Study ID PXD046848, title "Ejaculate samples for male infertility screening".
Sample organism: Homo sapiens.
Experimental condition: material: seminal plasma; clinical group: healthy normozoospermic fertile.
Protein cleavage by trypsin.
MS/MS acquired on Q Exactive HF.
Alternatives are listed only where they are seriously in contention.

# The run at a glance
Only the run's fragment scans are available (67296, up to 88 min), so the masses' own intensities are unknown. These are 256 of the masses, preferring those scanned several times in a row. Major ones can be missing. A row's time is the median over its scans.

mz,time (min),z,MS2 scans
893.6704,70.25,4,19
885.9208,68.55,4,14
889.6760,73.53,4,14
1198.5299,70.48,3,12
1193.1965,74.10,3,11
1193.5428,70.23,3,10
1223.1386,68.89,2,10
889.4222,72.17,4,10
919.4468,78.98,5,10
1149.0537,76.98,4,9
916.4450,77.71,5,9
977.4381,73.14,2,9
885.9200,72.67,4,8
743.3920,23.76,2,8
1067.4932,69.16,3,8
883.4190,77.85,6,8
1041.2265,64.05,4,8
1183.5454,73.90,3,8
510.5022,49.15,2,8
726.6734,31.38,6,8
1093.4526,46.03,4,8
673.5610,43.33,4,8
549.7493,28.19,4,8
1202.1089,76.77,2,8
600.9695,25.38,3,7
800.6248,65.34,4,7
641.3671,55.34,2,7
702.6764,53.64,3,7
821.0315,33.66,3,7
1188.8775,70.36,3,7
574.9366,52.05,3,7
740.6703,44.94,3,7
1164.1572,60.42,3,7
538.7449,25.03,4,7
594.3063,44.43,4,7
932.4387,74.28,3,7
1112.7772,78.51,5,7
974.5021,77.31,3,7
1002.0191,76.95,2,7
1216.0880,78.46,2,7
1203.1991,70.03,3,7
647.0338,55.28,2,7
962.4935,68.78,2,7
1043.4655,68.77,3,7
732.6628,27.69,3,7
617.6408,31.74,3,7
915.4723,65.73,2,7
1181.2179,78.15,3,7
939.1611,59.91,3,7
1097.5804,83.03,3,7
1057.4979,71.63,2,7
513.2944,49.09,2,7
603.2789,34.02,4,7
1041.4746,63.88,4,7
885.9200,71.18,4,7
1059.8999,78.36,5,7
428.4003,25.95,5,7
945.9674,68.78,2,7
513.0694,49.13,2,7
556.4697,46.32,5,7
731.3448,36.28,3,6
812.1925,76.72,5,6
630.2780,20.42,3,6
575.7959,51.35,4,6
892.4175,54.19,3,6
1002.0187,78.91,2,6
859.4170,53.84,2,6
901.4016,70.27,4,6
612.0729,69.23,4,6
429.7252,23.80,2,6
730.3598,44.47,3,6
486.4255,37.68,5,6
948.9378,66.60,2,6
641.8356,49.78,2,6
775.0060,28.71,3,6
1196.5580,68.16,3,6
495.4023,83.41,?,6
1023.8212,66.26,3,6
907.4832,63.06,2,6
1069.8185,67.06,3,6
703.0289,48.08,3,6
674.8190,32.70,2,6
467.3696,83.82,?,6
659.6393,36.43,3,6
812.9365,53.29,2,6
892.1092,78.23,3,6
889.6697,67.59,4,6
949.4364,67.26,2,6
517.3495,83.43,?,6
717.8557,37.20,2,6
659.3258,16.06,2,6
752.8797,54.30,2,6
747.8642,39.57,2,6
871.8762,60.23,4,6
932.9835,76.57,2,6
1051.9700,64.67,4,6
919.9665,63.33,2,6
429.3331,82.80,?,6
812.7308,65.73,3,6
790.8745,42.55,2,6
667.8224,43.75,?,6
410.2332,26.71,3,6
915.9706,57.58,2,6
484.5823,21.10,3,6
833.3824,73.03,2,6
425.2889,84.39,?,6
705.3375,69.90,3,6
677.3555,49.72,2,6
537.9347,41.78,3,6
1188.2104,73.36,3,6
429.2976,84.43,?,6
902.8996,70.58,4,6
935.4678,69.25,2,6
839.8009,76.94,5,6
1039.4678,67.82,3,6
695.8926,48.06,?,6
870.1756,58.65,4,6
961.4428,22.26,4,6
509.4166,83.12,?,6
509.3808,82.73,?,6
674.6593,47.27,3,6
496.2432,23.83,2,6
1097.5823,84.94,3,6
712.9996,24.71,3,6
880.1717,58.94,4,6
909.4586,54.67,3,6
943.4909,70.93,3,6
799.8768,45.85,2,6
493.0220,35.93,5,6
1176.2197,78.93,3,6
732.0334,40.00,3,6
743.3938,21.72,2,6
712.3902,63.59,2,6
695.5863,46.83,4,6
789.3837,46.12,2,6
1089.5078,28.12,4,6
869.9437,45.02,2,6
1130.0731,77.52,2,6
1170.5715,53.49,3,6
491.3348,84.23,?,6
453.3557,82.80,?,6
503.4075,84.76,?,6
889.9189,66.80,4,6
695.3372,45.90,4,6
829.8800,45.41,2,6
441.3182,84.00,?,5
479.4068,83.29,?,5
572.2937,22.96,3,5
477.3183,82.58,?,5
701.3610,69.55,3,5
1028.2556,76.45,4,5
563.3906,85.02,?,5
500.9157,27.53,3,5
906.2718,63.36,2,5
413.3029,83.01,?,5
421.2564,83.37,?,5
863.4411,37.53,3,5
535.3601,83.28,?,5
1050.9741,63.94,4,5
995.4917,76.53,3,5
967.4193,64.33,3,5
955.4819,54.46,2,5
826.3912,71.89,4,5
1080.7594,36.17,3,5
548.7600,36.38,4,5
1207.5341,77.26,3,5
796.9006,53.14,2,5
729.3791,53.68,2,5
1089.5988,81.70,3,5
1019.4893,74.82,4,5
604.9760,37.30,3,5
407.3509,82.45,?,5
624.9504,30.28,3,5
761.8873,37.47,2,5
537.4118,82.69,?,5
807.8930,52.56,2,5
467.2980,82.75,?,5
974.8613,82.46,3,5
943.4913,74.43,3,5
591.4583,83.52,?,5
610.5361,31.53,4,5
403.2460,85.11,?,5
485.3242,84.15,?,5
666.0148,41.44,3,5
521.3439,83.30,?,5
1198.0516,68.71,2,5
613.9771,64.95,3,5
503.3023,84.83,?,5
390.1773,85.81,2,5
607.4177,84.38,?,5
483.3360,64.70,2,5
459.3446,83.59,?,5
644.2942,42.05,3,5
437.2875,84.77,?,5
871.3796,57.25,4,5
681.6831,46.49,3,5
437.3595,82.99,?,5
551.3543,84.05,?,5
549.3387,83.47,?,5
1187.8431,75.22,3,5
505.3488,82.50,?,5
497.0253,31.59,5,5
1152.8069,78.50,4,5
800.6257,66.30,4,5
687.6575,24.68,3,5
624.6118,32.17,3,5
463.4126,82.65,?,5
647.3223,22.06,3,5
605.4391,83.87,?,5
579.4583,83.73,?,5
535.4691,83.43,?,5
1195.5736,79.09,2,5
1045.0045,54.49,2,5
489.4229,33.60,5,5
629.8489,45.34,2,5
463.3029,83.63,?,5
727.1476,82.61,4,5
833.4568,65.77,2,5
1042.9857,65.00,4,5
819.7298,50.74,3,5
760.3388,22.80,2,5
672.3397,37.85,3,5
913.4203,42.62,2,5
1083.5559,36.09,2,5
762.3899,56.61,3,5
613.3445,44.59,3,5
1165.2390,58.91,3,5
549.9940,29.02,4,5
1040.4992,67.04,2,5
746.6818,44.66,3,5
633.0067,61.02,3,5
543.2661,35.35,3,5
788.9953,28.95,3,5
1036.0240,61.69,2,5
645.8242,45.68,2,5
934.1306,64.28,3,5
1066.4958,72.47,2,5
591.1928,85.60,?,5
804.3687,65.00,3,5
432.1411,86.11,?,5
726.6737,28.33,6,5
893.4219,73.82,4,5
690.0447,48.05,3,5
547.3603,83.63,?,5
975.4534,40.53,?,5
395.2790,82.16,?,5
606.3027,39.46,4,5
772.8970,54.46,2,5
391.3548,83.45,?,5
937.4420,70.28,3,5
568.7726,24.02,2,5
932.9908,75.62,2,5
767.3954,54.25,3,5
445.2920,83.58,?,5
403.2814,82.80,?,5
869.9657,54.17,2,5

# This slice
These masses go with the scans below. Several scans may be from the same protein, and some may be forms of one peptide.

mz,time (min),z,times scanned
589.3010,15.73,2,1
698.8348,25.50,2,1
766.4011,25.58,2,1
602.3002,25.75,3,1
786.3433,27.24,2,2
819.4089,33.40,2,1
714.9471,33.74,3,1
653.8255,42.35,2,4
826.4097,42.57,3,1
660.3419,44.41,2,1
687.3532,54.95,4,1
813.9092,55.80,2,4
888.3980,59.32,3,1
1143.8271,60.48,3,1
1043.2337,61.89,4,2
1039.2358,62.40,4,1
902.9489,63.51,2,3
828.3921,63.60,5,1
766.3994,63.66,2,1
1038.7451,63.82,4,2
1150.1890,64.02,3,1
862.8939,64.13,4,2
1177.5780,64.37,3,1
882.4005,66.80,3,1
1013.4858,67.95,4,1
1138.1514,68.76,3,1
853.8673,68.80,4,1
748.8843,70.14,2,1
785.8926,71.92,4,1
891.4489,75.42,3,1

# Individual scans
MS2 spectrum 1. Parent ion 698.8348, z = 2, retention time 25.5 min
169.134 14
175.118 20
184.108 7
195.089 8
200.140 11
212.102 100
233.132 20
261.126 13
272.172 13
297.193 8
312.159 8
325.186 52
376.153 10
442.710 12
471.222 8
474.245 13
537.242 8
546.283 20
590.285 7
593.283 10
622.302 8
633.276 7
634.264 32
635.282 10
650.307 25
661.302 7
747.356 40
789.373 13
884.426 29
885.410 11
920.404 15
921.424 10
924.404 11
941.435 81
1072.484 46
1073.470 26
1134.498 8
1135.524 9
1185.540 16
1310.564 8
Proposed peptides:
1. PNLMGHLC(+57.02)GNQR	99%
Peak identities: 175.118 (y1), 474.245 (y4), 634.264 (y5), 747.356 (y6), 884.426 (y7), 442.710 (y7²⁺), 941.435 (y8), 471.222 (y8²⁺), 1072.484 (y9), 1185.540 (y10), 593.283 (y10²⁺), 212.102 (b2), 325.186 (b3), 650.307 (b6), 924.404 (y8-NH3), 633.276 (b6-NH3), 184.108 (a2), 297.193 (a3)

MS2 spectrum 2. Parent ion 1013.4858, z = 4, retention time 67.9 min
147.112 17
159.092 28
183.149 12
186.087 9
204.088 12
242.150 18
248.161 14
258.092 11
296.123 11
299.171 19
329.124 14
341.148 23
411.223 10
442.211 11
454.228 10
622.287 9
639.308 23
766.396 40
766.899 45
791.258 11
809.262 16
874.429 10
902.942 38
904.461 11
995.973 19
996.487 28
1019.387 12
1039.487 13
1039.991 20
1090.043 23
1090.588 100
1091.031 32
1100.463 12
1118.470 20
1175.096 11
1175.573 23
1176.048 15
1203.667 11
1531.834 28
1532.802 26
Proposed peptides:
1. TC(+57.02)SGDSGGPLVC(+57.02)NGVLQGITSWGSEPC(+57.02)ALPERPSLYTK	90%
Peak identities: 147.112 (y1), 248.161 (y2), 411.223 (y3), 1090.588 (y9), 1203.667 (y10), 766.396 (y13²⁺), 874.429 (y15²⁺), 902.942 (y16²⁺), 995.973 (y17²⁺), 1039.487 (y18²⁺), 1090.043 (y19²⁺), 1175.096 (y21²⁺), 186.087 (internal-QG), 242.150 (internal-LQ), 258.092 (internal-PC(+57.02)), 299.171 (internal-LQG), 329.124 (internal-PC(+57.02)A), 442.211 (internal-PC(+57.02)AL), 159.092 (imm. W), 766.899 (y13²⁺+i), 1039.991 (y18²⁺+i)

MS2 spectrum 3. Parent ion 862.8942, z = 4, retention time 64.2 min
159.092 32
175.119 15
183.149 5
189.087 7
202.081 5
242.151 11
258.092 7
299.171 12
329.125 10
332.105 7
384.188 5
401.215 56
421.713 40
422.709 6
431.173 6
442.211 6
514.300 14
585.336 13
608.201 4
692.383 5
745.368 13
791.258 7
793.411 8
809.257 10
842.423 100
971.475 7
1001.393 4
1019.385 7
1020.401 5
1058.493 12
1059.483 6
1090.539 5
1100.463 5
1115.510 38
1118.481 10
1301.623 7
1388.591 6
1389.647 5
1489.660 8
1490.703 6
Proposed peptides:
1. STC(+57.02)SGDSGGPLVC(+57.02)NGVLQGITSWGSEPC(+57.02)ALPER	90%
Peak identities: 175.119 (y1), 401.215 (y3), 514.300 (y4), 585.336 (y5), 745.368 (y6), 842.423 (y7), 421.713 (y7²⁺), 971.475 (y8), 1058.493 (y9), 1115.510 (y10), 1489.660 (y13), 189.087 (b2), 608.201 (b6), 1118.481 (b12), 384.188 (y3-NH3), 791.258 (b9-H2O), 1001.393 (b11-H2O), 1100.463 (b12-H2O), 202.081 (internal-SGG), 242.151 (internal-LQ), 258.092 (internal-PC(+57.02)), 299.171 (internal-LQG), 332.105 (internal-C(+57.02)NG), 431.173 (internal-VC(+57.02)NG), 442.211 (internal-PC(+57.02)AL), 159.092 (imm. W)

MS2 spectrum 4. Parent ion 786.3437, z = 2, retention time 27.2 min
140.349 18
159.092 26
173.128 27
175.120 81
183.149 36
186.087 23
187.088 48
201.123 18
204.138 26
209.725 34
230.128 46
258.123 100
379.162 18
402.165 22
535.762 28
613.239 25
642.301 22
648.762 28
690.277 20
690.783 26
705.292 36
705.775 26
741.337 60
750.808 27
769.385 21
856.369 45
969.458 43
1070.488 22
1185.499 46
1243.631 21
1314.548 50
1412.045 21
Proposed peptides:
1. AWEDTLDKYC(+57.02)DR	99%
Peak identities: 175.120 (y1), 613.239 (y4), 741.337 (y5), 856.369 (y6), 969.458 (y7), 1070.488 (y8), 1185.499 (y9), 1314.548 (y10), 258.123 (b2), 690.277 (b11-H2O²⁺), 690.783 (b11-NH3²⁺), 230.128 (a2), 159.092 (imm. W)

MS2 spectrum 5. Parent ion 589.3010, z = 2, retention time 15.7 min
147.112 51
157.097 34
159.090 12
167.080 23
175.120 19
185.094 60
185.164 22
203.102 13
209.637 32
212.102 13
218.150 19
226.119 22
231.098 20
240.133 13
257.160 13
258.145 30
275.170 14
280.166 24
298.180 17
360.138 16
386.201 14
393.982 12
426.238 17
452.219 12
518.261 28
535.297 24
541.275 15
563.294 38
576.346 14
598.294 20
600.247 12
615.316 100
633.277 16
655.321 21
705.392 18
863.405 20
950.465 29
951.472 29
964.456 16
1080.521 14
Proposed peptides:
1. PSLQHPNEQK	99%
Peak identities: 147.112 (y1), 275.170 (y2), 518.261 (y4), 615.316 (y5), 185.094 (b2), 298.180 (b3), 426.238 (b4), 563.294 (b5), 452.219 (b8²⁺), 258.145 (y2-NH3), 386.201 (y3-H2O), 598.294 (y5-NH3), 863.405 (y7-NH3), 167.080 (b2-H2O), 280.166 (b3-H2O), 157.097 (a2), 212.102 (internal-PN)

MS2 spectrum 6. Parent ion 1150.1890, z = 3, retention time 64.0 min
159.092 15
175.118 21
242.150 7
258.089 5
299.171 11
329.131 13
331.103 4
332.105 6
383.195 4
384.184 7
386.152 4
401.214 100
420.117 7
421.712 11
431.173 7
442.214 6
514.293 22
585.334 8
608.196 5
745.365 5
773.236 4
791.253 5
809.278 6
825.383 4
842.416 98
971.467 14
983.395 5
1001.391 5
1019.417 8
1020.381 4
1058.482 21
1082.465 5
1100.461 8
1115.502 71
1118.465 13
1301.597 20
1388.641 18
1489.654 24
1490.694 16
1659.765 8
Same neutral mass as scan 3, in a different charge state and at about the same time. Recurring here: scan 3's y5, y6, y7, y7²⁺, y8, y9, y10 and y13.
Proposed peptides:
1. STC(+57.02)SGDSGGPLVC(+57.02)NGVLQGITSWGSEPC(+57.02)ALPER	99%
Peak identities: 175.118 (y1), 401.214 (y3), 514.293 (y4), 585.334 (y5), 745.365 (y6), 842.416 (y7), 421.712 (y7²⁺), 971.467 (y8), 1058.482 (y9), 1115.502 (y10), 1301.597 (y11), 1388.641 (y12), 1489.654 (y13), 1659.765 (y15), 608.196 (b6), 809.278 (b9), 1019.417 (b11), 1118.465 (b12), 384.184 (y3-NH3), 825.383 (y7-NH3), 331.103 (b3-H2O), 791.253 (b9-H2O), 1001.391 (b11-H2O), 1100.461 (b12-H2O), 242.150 (internal-LQ), 258.089 (internal-PC(+57.02)), 299.171 (internal-LQG), 420.117 (internal-C(+57.02)SGD), 431.173 (internal-VC(+57.02)NG), 159.092 (imm. W)

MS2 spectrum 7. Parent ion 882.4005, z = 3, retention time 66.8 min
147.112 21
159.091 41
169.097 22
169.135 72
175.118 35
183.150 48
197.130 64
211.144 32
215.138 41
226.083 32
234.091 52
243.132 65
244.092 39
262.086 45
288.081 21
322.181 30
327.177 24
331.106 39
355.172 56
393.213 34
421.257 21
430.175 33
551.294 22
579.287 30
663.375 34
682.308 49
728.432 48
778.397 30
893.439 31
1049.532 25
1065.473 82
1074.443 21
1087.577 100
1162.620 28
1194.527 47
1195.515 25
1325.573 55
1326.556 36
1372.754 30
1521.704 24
Proposed peptides:
1. YTFC(+57.02)PTGSPIPVMEGDDDIEVFR	90%
Peak identities: 175.118 (y1), 421.257 (y3), 663.375 (y5), 778.397 (y6), 893.439 (y7), 1065.473 (y9), 1194.527 (y10), 1325.573 (y11), 1521.704 (y13), 288.081 (internal-GDD)

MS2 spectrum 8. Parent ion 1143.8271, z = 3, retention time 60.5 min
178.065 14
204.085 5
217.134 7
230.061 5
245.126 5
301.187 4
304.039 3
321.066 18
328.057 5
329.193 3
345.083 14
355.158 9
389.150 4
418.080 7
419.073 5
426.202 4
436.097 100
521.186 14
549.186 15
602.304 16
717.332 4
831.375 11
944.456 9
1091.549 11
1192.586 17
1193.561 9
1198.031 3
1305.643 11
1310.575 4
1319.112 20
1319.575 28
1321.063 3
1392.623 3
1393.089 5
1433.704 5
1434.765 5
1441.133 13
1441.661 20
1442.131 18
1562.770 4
Proposed peptides:
1. C(+57.02)C(+57.02)DLPFPEQAC(+57.02)C(+57.02)AEEEKLTFINDLC(+57.02)GPR	99%
Peak identities: 329.193 (y3), 602.304 (y5), 717.332 (y6), 831.375 (y7), 944.456 (y8), 1091.549 (y9), 1192.586 (y10), 1305.643 (y11), 1562.770 (y13), 1319.112 (y22²⁺), 1392.623 (y23²⁺), 1441.133 (y24²⁺), 321.066 (b2), 436.097 (b3), 549.186 (b4), 1310.575 (y22-NH3²⁺), 418.080 (b3-H2O), 521.186 (a4), 217.134 (internal-PF-CO), 245.126 (internal-PF), 355.158 (internal-PEQ), 389.150 (internal-C(+57.02)DL)

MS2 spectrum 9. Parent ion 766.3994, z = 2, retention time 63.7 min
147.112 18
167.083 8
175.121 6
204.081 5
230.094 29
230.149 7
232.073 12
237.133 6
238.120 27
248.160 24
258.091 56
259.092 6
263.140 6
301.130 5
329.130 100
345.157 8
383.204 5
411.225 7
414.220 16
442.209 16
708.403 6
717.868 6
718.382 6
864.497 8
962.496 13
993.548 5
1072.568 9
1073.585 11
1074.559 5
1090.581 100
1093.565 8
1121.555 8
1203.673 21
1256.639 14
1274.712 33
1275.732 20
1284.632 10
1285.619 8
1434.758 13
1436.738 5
Compared with scan 2, this peptide measures about 2519.13 Da lighter. Recurring here: that scan's y1, y2, y3, y9 and y10.
Proposed peptides:
1. PC(+57.02)ALPERPSLYTK	99%
Peak identities: 147.112 (y1), 248.160 (y2), 411.225 (y3), 708.403 (y6), 864.497 (y7), 993.548 (y8), 1090.581 (y9), 1203.673 (y10), 1274.712 (y11), 1434.758 (y12), 717.868 (y12²⁺), 258.091 (b2), 329.130 (b3), 442.209 (b4), 1121.555 (b10), 1284.632 (b11), 230.149 (y2-H2O), 1072.568 (y9-H2O), 230.094 (a2), 301.130 (a3), 414.220 (a4), 1256.639 (a11), 204.081 (internal-C(+57.02)A-CO), 232.073 (internal-C(+57.02)A), 345.157 (internal-C(+57.02)AL), 383.204 (internal-PER)

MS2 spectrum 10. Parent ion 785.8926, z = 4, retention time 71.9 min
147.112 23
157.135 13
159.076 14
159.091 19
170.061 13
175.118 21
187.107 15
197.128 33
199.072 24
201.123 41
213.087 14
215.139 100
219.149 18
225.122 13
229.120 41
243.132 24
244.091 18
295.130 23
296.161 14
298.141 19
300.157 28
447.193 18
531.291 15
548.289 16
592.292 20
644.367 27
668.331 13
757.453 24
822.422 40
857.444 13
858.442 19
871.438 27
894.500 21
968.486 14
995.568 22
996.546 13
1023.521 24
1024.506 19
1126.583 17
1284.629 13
Proposed peptides:
1. EIASEPAELHVSYAPDFGTMTHLLENLR	90%
Peak identities: 175.118 (y1), 531.291 (y4), 644.367 (y5), 757.453 (y6), 894.500 (y7), 995.568 (y8), 1126.583 (y9), 822.422 (y14²⁺), 243.132 (b2), 1023.521 (y18-H2O²⁺), 225.122 (b2-H2O), 296.161 (b3-H2O), 215.139 (a2), 159.076 (internal-AS), 187.107 (internal-VS), 213.087 (internal-PD), 244.091 (internal-EN)

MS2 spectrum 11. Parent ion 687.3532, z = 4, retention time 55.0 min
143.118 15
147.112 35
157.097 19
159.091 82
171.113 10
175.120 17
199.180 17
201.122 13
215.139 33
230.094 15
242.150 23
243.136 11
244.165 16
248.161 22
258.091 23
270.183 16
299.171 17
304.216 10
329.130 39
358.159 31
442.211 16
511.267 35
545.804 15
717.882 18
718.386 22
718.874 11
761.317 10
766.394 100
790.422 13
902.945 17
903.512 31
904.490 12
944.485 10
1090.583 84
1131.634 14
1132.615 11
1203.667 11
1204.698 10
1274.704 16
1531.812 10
Compared with scan 9, the neutral mass is about 1214.60 Da heavier. The peaks in common include that scan's y1, y2, y9, y10 and y11.
Proposed peptides:
1. GVLQGITSWGSEPC(+57.02)ALPERPSLYTK	90%
Peak identities: 147.112 (y1), 248.161 (y2), 1090.583 (y9), 1203.667 (y10), 1274.704 (y11), 766.394 (y13²⁺), 511.267 (y13³⁺), 902.945 (y16²⁺), 157.097 (b2), 270.183 (b3), 143.118 (internal-GI-CO), 171.113 (internal-GI), 201.122 (internal-SL), 215.139 (internal-IT), 230.094 (internal-PC(+57.02)-CO), 242.150 (internal-LQ), 258.091 (internal-PC(+57.02)), 299.171 (internal-LQG), 442.211 (internal-PC(+57.02)AL), 159.091 (imm. W)

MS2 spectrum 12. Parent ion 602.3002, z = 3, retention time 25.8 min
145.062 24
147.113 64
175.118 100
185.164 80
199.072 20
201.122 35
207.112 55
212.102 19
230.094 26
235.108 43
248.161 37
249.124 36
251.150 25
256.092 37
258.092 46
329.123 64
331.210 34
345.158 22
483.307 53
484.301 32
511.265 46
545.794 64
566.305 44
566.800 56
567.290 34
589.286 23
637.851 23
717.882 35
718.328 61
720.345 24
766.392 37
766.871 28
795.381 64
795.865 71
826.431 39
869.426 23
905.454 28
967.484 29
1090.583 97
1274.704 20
Compared with scan 9, the neutral mass is about 273.09 Da heavier. The peaks in common include scan 9's y1, y2, y9, y11 and y12²⁺.
Proposed peptides:
1. GSEPC(+57.02)ALPERPSLYTK	90%
Peak identities: 147.113 (y1), 248.161 (y2), 1090.583 (y9), 545.794 (y9²⁺), 1274.704 (y11), 637.851 (y11²⁺), 717.882 (y12²⁺), 766.392 (y13²⁺), 511.265 (y13³⁺), 145.062 (b2), 256.092 (b3-H2O), 329.123 (internal-PC(+57.02)A), 345.158 (internal-C(+57.02)AL), 567.290 (internal-PERPS)

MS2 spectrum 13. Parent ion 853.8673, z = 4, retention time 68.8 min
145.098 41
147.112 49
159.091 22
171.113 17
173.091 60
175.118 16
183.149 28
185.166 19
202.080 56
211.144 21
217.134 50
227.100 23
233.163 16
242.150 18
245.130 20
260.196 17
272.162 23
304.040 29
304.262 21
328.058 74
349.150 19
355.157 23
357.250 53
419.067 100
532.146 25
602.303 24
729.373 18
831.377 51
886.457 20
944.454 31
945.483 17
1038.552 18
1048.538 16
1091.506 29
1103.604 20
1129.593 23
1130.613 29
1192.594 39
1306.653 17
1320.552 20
Proposed peptides:
1. C(+39.99)C(+57.02)DLPFPEQAC(+57.02)C(+57.02)AEEEKLTFINDLC(+57.02)GPR	40%
Peak identities: 175.118 (y1), 602.303 (y5), 831.377 (y7), 944.454 (y8), 1091.506 (y9), 304.040 (b2), 419.067 (b3), 532.146 (b4), 355.157 (internal-PEQ)

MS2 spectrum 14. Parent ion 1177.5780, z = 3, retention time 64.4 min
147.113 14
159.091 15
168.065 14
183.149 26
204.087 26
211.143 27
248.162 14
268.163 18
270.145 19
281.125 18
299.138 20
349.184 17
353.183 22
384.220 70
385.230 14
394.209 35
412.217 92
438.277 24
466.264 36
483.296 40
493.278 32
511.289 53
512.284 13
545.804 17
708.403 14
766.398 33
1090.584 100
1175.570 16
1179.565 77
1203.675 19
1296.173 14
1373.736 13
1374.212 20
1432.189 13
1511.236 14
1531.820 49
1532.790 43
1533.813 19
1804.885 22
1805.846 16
Compared with scan 2, this peptide measures about 520.20 Da lighter. Recurring here: that scan's y1, y2, y9, y10 and y13²⁺.
Proposed peptides:
1. SGGPLVC(+57.02)NGVLQGITSWGSEPC(+57.02)ALPERPSLYTK	90%
Peak identities: 147.113 (y1), 248.162 (y2), 708.403 (y6), 1090.584 (y9), 545.804 (y9²⁺), 1203.675 (y10), 1531.820 (y13), 766.398 (y13²⁺), 1804.885 (y16), 299.138 (b4), 412.217 (b5), 511.289 (b6), 281.125 (b4-H2O), 394.209 (b5-H2O), 493.278 (b6-H2O), 483.296 (a6), 183.149 (internal-PL-CO), 211.143 (internal-PL), 159.091 (imm. W)

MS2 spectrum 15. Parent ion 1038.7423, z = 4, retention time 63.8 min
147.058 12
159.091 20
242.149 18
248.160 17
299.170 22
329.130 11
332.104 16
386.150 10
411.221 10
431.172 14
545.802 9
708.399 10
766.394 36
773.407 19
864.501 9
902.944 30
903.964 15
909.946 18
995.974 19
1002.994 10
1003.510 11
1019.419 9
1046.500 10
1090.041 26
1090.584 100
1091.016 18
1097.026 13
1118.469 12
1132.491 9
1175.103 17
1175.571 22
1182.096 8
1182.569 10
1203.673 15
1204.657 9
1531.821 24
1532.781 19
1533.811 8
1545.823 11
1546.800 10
Proposed peptides: no confident match

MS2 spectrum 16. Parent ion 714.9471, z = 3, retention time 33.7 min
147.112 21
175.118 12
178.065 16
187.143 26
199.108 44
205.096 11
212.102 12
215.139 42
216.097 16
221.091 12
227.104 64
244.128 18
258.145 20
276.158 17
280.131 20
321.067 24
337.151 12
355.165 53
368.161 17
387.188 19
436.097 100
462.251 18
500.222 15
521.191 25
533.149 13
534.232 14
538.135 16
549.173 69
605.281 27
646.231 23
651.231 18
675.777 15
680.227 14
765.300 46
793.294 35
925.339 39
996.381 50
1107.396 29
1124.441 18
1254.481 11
Against scan 8, this peptide measures about 1286.64 Da lighter. The peaks in common include that scan's b2, b3 and b4. Moved by the same mass, divided by the ion's charge: scan 8's y22²⁺ to 675.777 (y11²⁺ here).
Proposed peptides:
1. C(+57.02)C(+57.02)DLPFPEQAC(+57.02)C(+57.02)AEEEK	99%
Peak identities: 147.112 (y1), 276.158 (y2), 534.232 (y4), 605.281 (y5), 765.300 (y6), 925.339 (y7), 996.381 (y8), 1124.441 (y9), 675.777 (y11²⁺), 321.067 (b2), 436.097 (b3), 549.173 (b4), 646.231 (b5), 793.294 (b6), 258.145 (y2-H2O), 387.188 (y3-H2O), 1107.396 (y9-NH3), 199.108 (internal-PE-CO), 227.104 (internal-PE)

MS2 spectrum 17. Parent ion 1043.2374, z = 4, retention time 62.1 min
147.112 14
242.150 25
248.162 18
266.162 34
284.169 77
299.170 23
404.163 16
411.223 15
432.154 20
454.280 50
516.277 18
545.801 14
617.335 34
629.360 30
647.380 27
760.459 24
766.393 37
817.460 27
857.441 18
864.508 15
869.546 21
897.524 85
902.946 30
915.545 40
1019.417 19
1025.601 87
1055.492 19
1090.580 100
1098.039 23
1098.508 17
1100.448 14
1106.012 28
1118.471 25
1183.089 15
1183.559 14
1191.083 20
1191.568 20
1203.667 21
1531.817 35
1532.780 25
Proposed peptides:
1. STC(+57.02)SGDSGGPLVC(+57.02)NGVLQGITSW(+31.99)GSEPC(+57.02)ALPERPSLYTK	40%
Peak identities: 147.112 (y1), 248.162 (y2), 411.223 (y3), 864.508 (y7), 1090.580 (y9), 545.801 (y9²⁺), 1203.667 (y10), 1531.817 (y13), 766.393 (y13²⁺), 902.946 (y16²⁺), 1055.492 (y18²⁺), 1106.012 (y19²⁺), 1191.083 (y21²⁺), 1019.417 (b11), 1118.471 (b12), 1100.448 (b12-H2O), 299.170 (internal-LQG)

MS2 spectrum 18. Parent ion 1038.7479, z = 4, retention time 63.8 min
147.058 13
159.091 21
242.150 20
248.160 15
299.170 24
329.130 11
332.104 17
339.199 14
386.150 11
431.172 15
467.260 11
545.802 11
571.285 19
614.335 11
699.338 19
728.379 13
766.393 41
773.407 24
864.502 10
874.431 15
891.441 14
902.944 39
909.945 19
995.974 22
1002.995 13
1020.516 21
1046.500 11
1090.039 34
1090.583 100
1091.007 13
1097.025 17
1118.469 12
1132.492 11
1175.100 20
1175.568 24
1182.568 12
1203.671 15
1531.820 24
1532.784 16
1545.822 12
Proposed peptides: unassigned

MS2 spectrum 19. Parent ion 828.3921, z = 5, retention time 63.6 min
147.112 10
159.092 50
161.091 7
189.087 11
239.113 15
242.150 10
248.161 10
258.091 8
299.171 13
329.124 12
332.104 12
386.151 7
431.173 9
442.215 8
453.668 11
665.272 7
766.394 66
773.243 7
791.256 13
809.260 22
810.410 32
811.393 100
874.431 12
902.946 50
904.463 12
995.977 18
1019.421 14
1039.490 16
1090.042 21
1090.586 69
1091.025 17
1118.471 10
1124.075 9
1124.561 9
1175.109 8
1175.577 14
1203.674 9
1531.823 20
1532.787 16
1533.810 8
Against scan 2, this peptide measures about 87.01 Da heavier. The peaks in common include that scan's y9, y10, y13²⁺, y15²⁺, y16²⁺, y17²⁺, y18²⁺ and y19²⁺.
Proposed peptides:
1. STC(+57.02)SGDSGGPLVC(+57.02)NGVLQGITSWGSEPC(+57.02)ALPERPSLYTK	90%
Peak identities: 147.112 (y1), 248.161 (y2), 1090.586 (y9), 1203.674 (y10), 1531.823 (y13), 766.394 (y13²⁺), 874.431 (y15²⁺), 902.946 (y16²⁺), 995.977 (y17²⁺), 1039.490 (y18²⁺), 1090.042 (y19²⁺), 189.087 (b2), 809.260 (b9), 1019.421 (b11), 1118.471 (b12), 791.256 (b9-H2O), 161.091 (a2), 242.150 (internal-LQ), 258.091 (internal-PC(+57.02)), 299.171 (internal-LQG), 329.124 (internal-PC(+57.02)A), 332.104 (internal-C(+57.02)NG), 159.092 (imm. W)

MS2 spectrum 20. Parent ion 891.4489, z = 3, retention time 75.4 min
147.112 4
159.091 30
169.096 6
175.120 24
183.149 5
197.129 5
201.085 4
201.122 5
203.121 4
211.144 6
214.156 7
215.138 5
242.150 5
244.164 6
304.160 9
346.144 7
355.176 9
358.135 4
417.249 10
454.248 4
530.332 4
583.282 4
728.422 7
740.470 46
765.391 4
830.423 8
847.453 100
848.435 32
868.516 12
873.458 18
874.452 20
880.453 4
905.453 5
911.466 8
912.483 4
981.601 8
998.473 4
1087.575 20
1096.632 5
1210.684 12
Proposed peptides: no reliable match

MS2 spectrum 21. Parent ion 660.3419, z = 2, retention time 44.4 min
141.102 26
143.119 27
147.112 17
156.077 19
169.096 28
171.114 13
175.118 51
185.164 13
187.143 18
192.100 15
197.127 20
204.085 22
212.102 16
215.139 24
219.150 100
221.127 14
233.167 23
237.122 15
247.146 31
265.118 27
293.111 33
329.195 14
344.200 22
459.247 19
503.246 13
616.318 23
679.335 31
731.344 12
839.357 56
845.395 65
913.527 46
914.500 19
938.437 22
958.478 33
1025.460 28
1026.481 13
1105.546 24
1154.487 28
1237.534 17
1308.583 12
Proposed peptides:
1. LTFINDLC(+71.04)GPR	90%
Peak identities: 175.118 (y1), 329.195 (y3), 503.246 (y4), 616.318 (y5), 731.344 (y6), 845.395 (y7), 958.478 (y8), 1105.546 (y9), 215.139 (b2), 197.127 (b2-H2O), 344.200 (b3-H2O), 187.143 (a2)

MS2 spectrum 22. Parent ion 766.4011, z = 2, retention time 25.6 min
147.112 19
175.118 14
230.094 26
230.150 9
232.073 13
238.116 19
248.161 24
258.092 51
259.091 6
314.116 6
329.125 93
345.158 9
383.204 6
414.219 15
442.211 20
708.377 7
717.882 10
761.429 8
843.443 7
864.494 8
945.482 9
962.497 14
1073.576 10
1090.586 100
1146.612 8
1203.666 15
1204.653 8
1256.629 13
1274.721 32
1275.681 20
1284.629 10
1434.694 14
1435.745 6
Same precursor as scan 9, but 38 min earlier. Recurring here: scan 9's b11, y1, y2, y7, y9, y10, y11 and y12²⁺.
Proposed peptides:
1. PC(+57.02)ALPERPSLYTK	99%
Peak identities: 147.112 (y1), 248.161 (y2), 864.494 (y7), 1090.586 (y9), 1203.666 (y10), 1274.721 (y11), 717.882 (y12²⁺), 258.092 (b2), 329.125 (b3), 442.211 (b4), 1284.629 (b11), 230.150 (y2-H2O), 1073.576 (y9-NH3), 230.094 (a2), 414.219 (a4), 232.073 (internal-C(+57.02)A), 345.158 (internal-C(+57.02)AL), 383.204 (internal-PER)

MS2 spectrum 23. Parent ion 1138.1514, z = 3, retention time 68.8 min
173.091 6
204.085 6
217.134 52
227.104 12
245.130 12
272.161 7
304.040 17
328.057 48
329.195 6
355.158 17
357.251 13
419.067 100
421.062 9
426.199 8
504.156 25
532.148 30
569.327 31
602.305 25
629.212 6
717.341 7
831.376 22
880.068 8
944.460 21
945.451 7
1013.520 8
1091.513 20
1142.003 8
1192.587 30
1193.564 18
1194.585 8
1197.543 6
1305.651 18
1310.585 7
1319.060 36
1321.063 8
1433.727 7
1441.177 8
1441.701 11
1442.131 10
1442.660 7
Proposed peptides:
1. C(+39.99)C(+57.02)DLPFPEQAC(+57.02)C(+57.02)AEEEKLTFINDLC(+57.02)GPR	40%
Peak identities: 329.195 (y3), 602.305 (y5), 717.341 (y6), 831.376 (y7), 944.460 (y8), 1091.513 (y9), 1192.587 (y10), 1305.651 (y11), 1142.003 (y19²⁺), 1441.177 (y24²⁺), 304.040 (b2), 419.067 (b3), 532.148 (b4), 629.212 (b5), 1197.543 (y20-NH3²⁺), 1310.585 (y22-NH3²⁺), 504.156 (a4), 227.104 (internal-PE), 355.158 (internal-PEQ), 426.199 (internal-PEQA)

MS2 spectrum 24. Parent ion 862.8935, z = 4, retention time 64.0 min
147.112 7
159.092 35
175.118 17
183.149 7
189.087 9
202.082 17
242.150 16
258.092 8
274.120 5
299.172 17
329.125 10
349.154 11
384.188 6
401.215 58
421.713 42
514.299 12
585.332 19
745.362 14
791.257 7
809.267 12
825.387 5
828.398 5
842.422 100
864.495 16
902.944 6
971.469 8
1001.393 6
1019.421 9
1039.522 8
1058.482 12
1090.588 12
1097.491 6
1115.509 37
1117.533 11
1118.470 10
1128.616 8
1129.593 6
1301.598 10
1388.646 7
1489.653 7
Same neutral mass as scan 6, in a different charge state and at about the same time. The peaks in common include that scan's y7, y7²⁺, y8, y9, y10, y11, y12 and y13.
Proposed peptides:
1. STC(+57.02)SGDSGGPLVC(+57.02)NGVLQGITSWGSEPC(+57.02)ALPER	99%
Peak identities: 175.118 (y1), 401.215 (y3), 514.299 (y4), 585.332 (y5), 745.362 (y6), 842.422 (y7), 421.713 (y7²⁺), 971.469 (y8), 1058.482 (y9), 1115.509 (y10), 1301.598 (y11), 1388.646 (y12), 1489.653 (y13), 189.087 (b2), 809.267 (b9), 1019.421 (b11), 1118.470 (b12), 384.188 (y3-NH3), 825.387 (y7-NH3), 1097.491 (y10-H2O), 791.257 (b9-H2O), 1001.393 (b11-H2O), 202.082 (internal-SGG), 242.150 (internal-LQ), 258.092 (internal-PC(+57.02)), 274.120 (internal-SW), 299.172 (internal-LQG), 329.125 (internal-PC(+57.02)A), 159.092 (imm. W)

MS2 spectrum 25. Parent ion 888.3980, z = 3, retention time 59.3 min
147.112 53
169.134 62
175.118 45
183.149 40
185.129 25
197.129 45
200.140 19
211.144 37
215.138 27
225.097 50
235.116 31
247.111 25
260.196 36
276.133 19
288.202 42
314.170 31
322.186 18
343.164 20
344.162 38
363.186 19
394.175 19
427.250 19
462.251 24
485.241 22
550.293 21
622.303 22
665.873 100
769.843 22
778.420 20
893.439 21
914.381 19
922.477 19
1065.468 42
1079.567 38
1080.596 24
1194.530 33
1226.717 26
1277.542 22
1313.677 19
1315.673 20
Proposed peptides:
1. YTFC(+57.02)PTGSPIPVM(+15.99)EGDDDIEVFR via the M+2 peak	90%
Peak identities: 175.118 (y1), 322.186 (y2), 550.293 (y4), 778.420 (y6), 893.439 (y7), 1065.468 (y9), 1194.530 (y10), 914.381 (b8), 247.111 (b2-H2O), 394.175 (b3-H2O), 343.164 (internal-PTGS), 344.162 (internal-PVM(+15.99))

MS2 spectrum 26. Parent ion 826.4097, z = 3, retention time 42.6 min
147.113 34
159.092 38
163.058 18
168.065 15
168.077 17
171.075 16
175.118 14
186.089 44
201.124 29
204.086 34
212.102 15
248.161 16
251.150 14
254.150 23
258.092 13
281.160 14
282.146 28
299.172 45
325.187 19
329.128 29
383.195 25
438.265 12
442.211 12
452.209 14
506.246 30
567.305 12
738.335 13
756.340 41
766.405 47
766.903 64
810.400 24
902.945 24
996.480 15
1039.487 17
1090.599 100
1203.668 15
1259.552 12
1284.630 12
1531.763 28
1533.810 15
Compared with scan 11, the neutral mass is about 269.18 Da lighter. Shared peaks include scan 11's y1, y2, y9, y10, y13²⁺ and y16²⁺.
Proposed peptides:
1. QGITSWGSEPC(+57.02)ALPERPSLYTK	90%
Peak identities: 147.113 (y1), 248.161 (y2), 1090.599 (y9), 1203.668 (y10), 1531.763 (y13), 766.405 (y13²⁺), 902.945 (y16²⁺), 1039.487 (y18²⁺), 186.089 (b2), 299.172 (b3), 168.077 (b2-H2O), 281.160 (b3-H2O), 282.146 (b3-NH3), 383.195 (b4-NH3), 201.124 (internal-SL), 258.092 (internal-PC(+57.02)), 329.128 (internal-PC(+57.02)A), 442.211 (internal-PC(+57.02)AL), 159.092 (imm. W), 766.903 (y13²⁺+i)

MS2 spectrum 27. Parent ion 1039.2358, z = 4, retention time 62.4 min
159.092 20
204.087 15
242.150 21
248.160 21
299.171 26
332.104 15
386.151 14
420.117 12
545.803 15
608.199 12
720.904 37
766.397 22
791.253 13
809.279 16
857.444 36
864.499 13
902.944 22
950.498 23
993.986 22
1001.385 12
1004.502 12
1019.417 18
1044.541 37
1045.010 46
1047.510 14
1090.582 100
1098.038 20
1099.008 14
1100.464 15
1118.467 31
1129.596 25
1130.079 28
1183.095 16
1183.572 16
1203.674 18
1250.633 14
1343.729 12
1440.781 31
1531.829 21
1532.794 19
Proposed peptides:
1. STC(+57.02)SGDSGGPLVC(+57.02)NGVLQGITSW(+15.99)GSEPC(+57.02)ALPERPSLYTK	40%
Peak identities: 248.160 (y2), 864.499 (y7), 1090.582 (y9), 545.803 (y9²⁺), 1203.674 (y10), 766.397 (y13²⁺), 902.944 (y16²⁺), 1047.510 (y18²⁺), 1098.038 (y19²⁺), 1183.095 (y21²⁺), 608.199 (b6), 809.279 (b9), 1019.417 (b11), 1118.467 (b12), 791.253 (b9-H2O), 1001.385 (b11-H2O), 1100.464 (b12-H2O), 242.150 (internal-LQ), 299.171 (internal-LQG), 332.104 (internal-C(+57.02)NG), 420.117 (internal-C(+57.02)SGD), 159.092 (imm. W)

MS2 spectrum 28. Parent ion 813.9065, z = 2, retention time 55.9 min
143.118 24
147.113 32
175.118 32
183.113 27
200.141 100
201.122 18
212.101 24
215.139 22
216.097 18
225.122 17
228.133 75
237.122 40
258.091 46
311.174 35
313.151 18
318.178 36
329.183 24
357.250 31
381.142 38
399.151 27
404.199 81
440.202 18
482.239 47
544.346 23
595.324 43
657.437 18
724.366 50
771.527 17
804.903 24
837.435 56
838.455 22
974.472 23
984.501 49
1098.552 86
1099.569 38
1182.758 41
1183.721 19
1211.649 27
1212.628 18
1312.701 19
Proposed peptides:
1. QGETLNFLEIGYSR	99%
Peak identities: 175.118 (y1), 482.239 (y4), 595.324 (y5), 724.366 (y6), 837.435 (y7), 984.501 (y8), 1098.552 (y9), 1211.649 (y10), 1312.701 (y11), 399.151 (b4-NH3), 804.903 (p-H2O²⁺)
Likely co-fragmented peptide: NLTNPNTVIILIGNK (2+), giving 147.113 (y1), 228.133 (b2), 318.178 (y3), 329.183 (b3), 544.346 (y5), 657.437 (y6)

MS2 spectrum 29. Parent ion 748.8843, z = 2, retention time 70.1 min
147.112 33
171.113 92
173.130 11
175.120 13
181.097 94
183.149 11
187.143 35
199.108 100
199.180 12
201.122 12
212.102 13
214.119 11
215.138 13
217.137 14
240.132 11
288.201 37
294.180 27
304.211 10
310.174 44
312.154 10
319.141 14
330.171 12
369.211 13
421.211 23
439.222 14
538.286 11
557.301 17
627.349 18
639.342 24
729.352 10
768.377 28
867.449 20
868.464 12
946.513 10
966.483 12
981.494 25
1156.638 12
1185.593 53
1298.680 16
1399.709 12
Proposed peptides:
1. PTIGFNVETVEYK	99%
Peak identities: 147.112 (y1), 310.174 (y2), 439.222 (y3), 538.286 (y4), 639.342 (y5), 768.377 (y6), 867.449 (y7), 981.494 (y8), 1185.593 (y10), 1298.680 (y11), 1399.709 (y12), 199.108 (b2), 369.211 (b4), 421.211 (y3-H2O), 181.097 (b2-H2O), 294.180 (b3-H2O), 171.113 (a2), 173.130 (internal-TV-CO), 187.143 (internal-TI-CO), 201.122 (internal-TV), 214.119 (internal-NV), 215.138 (internal-TI), 319.141 (internal-GFN)

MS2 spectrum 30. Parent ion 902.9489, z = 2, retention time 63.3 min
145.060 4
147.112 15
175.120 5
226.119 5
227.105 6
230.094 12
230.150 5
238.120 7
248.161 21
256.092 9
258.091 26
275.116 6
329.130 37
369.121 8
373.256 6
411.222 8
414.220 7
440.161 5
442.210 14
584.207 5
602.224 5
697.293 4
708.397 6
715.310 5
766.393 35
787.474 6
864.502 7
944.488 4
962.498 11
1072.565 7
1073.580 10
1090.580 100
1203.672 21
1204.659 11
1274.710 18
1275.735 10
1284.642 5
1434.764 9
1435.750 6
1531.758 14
Same neutral mass as scan 12, in a different charge state, but 38 min later. Shared peaks include that scan's b2, y1, y2, y9, y11 and y13²⁺.
Proposed peptides:
1. GSEPC(+57.02)ALPERPSLYTK	99%
Peak identities: 147.112 (y1), 248.161 (y2), 411.222 (y3), 708.397 (y6), 864.502 (y7), 1090.580 (y9), 1203.672 (y10), 1274.710 (y11), 1434.764 (y12), 766.393 (y13²⁺), 145.060 (b2), 602.224 (b6), 715.310 (b7), 230.150 (y2-H2O), 1072.565 (y9-H2O), 1073.580 (y9-NH3), 256.092 (b3-H2O), 584.207 (b6-H2O), 697.293 (b7-H2O), 227.105 (internal-EP), 230.094 (internal-PC(+57.02)-CO), 258.091 (internal-PC(+57.02)), 329.130 (internal-PC(+57.02)A), 442.210 (internal-PC(+57.02)AL)

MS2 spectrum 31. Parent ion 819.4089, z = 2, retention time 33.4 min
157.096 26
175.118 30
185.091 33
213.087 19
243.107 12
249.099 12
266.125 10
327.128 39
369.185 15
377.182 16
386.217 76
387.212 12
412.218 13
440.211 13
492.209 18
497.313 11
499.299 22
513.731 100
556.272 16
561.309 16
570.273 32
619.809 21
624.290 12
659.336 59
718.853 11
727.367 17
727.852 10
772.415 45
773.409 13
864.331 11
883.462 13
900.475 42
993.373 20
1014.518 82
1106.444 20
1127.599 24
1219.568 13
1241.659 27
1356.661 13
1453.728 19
Proposed peptides:
1. PSPDNLNQIC(+57.02)LPNR	99%
Peak identities: 175.118 (y1), 386.217 (y3), 499.299 (y4), 659.336 (y5), 772.415 (y6), 900.475 (y7), 1014.518 (y8), 1127.599 (y9), 1241.659 (y10), 1356.661 (y11), 1453.728 (y12), 727.367 (y12²⁺), 185.091 (b2), 624.290 (b6), 369.185 (y3-NH3), 883.462 (y7-NH3), 718.853 (y12-NH3²⁺), 157.096 (a2), 213.087 (internal-PD), 243.107 (internal-NQ), 327.128 (internal-PDN)

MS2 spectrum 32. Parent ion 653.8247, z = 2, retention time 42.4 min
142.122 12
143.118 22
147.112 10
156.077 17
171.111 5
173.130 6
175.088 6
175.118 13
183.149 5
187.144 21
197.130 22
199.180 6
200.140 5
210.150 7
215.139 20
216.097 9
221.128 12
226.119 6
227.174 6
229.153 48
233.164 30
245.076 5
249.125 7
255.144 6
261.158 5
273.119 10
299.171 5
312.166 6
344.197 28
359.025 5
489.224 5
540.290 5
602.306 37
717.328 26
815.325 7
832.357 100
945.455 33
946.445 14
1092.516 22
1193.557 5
Against scan 21, the neutral mass is about 13.03 Da lighter. Shared peaks include scan 21's b2 and y1. Shifted by that mass: that scan's y7 to 832.357, y8 to 945.455, y9 to 1092.516.
Proposed peptides:
1. LTFIN(+0.98)DLC(+57.02)GPR	99%
Peak identities: 175.118 (y1), 489.224 (y4), 602.306 (y5), 717.328 (y6), 832.357 (y7), 945.455 (y8), 1092.516 (y9), 1193.557 (y10), 215.139 (b2), 255.144 (y2-NH3), 312.166 (y3-NH3), 815.325 (y7-NH3), 197.130 (b2-H2O), 344.197 (b3-H2O), 187.144 (a2), 221.128 (internal-TF-CO), 233.164 (internal-FI-CO), 249.125 (internal-TF), 261.158 (internal-FI)

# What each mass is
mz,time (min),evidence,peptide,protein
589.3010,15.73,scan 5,PSLQHPNEQK,ECM1
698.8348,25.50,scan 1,PNLMGHLC(+57.02)GNQR,ECM1
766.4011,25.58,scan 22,PC(+57.02)ALPERPSLYTK,KLK3
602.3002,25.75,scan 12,GSEPC(+57.02)ALPERPSLYTK,KLK3
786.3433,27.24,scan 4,AWEDTLDKYC(+57.02)DR,ECM1
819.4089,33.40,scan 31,PSPDNLNQIC(+57.02)LPNR,ECM1
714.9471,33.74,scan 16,C(+57.02)C(+57.02)DLPFPEQAC(+57.02)C(+57.02)AEEEK,ECM1
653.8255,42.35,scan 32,LTFIN(+0.98)DLC(+57.02)GPR,ECM1
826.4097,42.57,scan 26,QGITSWGSEPC(+57.02)ALPERPSLYTK,KLK3
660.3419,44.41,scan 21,LTFINDLC(+71.04)GPR,ECM1
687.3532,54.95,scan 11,GVLQGITSWGSEPC(+57.02)ALPERPSLYTK,KLK3
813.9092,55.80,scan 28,QGETLNFLEIGYSR,ECM1
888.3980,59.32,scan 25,YTFC(+57.02)PTGSPIPVM(+15.99)EGDDDIEVFR via the M+2 peak,CLN5
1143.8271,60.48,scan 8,C(+57.02)C(+57.02)DLPFPEQAC(+57.02)C(+57.02)AEEEKLTFINDLC(+57.02)GPR,ECM1
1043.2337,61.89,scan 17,STC(+57.02)SGDSGGPLVC(+57.02)NGVLQGITSW(+31.99)GSEPC(+57.02)ALPERPSLYTK (only a guess),"KLK3, if the peptide is right"
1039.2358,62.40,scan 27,STC(+57.02)SGDSGGPLVC(+57.02)NGVLQGITSW(+15.99)GSEPC(+57.02)ALPERPSLYTK (only a guess),"KLK3, if the peptide is right"
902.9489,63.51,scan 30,GSEPC(+57.02)ALPERPSLYTK,KLK3
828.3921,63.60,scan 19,STC(+57.02)SGDSGGPLVC(+57.02)NGVLQGITSWGSEPC(+57.02)ALPERPSLYTK,KLK3
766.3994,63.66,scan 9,PC(+57.02)ALPERPSLYTK,KLK3
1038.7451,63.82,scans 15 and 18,unassigned,-
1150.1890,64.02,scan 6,STC(+57.02)SGDSGGPLVC(+57.02)NGVLQGITSWGSEPC(+57.02)ALPER,KLK3
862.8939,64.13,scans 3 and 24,STC(+57.02)SGDSGGPLVC(+57.02)NGVLQGITSWGSEPC(+57.02)ALPER,KLK3
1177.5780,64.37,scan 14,SGGPLVC(+57.02)NGVLQGITSWGSEPC(+57.02)ALPERPSLYTK,KLK3
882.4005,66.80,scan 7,YTFC(+57.02)PTGSPIPVMEGDDDIEVFR,CLN5
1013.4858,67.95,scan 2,TC(+57.02)SGDSGGPLVC(+57.02)NGVLQGITSWGSEPC(+57.02)ALPERPSLYTK,KLK3
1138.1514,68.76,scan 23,C(+39.99)C(+57.02)DLPFPEQAC(+57.02)C(+57.02)AEEEKLTFINDLC(+57.02)GPR (only a guess),"ECM1, if the peptide is right"
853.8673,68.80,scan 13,C(+39.99)C(+57.02)DLPFPEQAC(+57.02)C(+57.02)AEEEKLTFINDLC(+57.02)GPR (only a guess),"ECM1, if the peptide is right"
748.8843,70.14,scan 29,PTIGFNVETVEYK,ARF1 (or a close relative)
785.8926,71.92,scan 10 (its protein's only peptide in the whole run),EIASEPAELHVSYAPDFGTMTHLLENLR,MATN4 (rests on one peptide)
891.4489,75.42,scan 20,unassigned,-

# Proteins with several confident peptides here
- Scans 1, 4, 5, 8, 16, 21, 28, 31 and 32: 8 peptides of Extracellular matrix protein 1 (ECM1, Q16610). These scans cover residues 118-127, 172-185, 206-219, 361-372, 419-430 and 449-476 of its 540 residues. Scans 13 and 23 may belong here too.
- Scans 2, 3, 6, 9, 11, 12, 14, 19, 22, 24, 26 and 30: 8 peptides of Prostate-specific antigen (KLK3, P07288). These scans cover residues 207-245 of its 261 residues. Scans 17 and 27 may belong here too.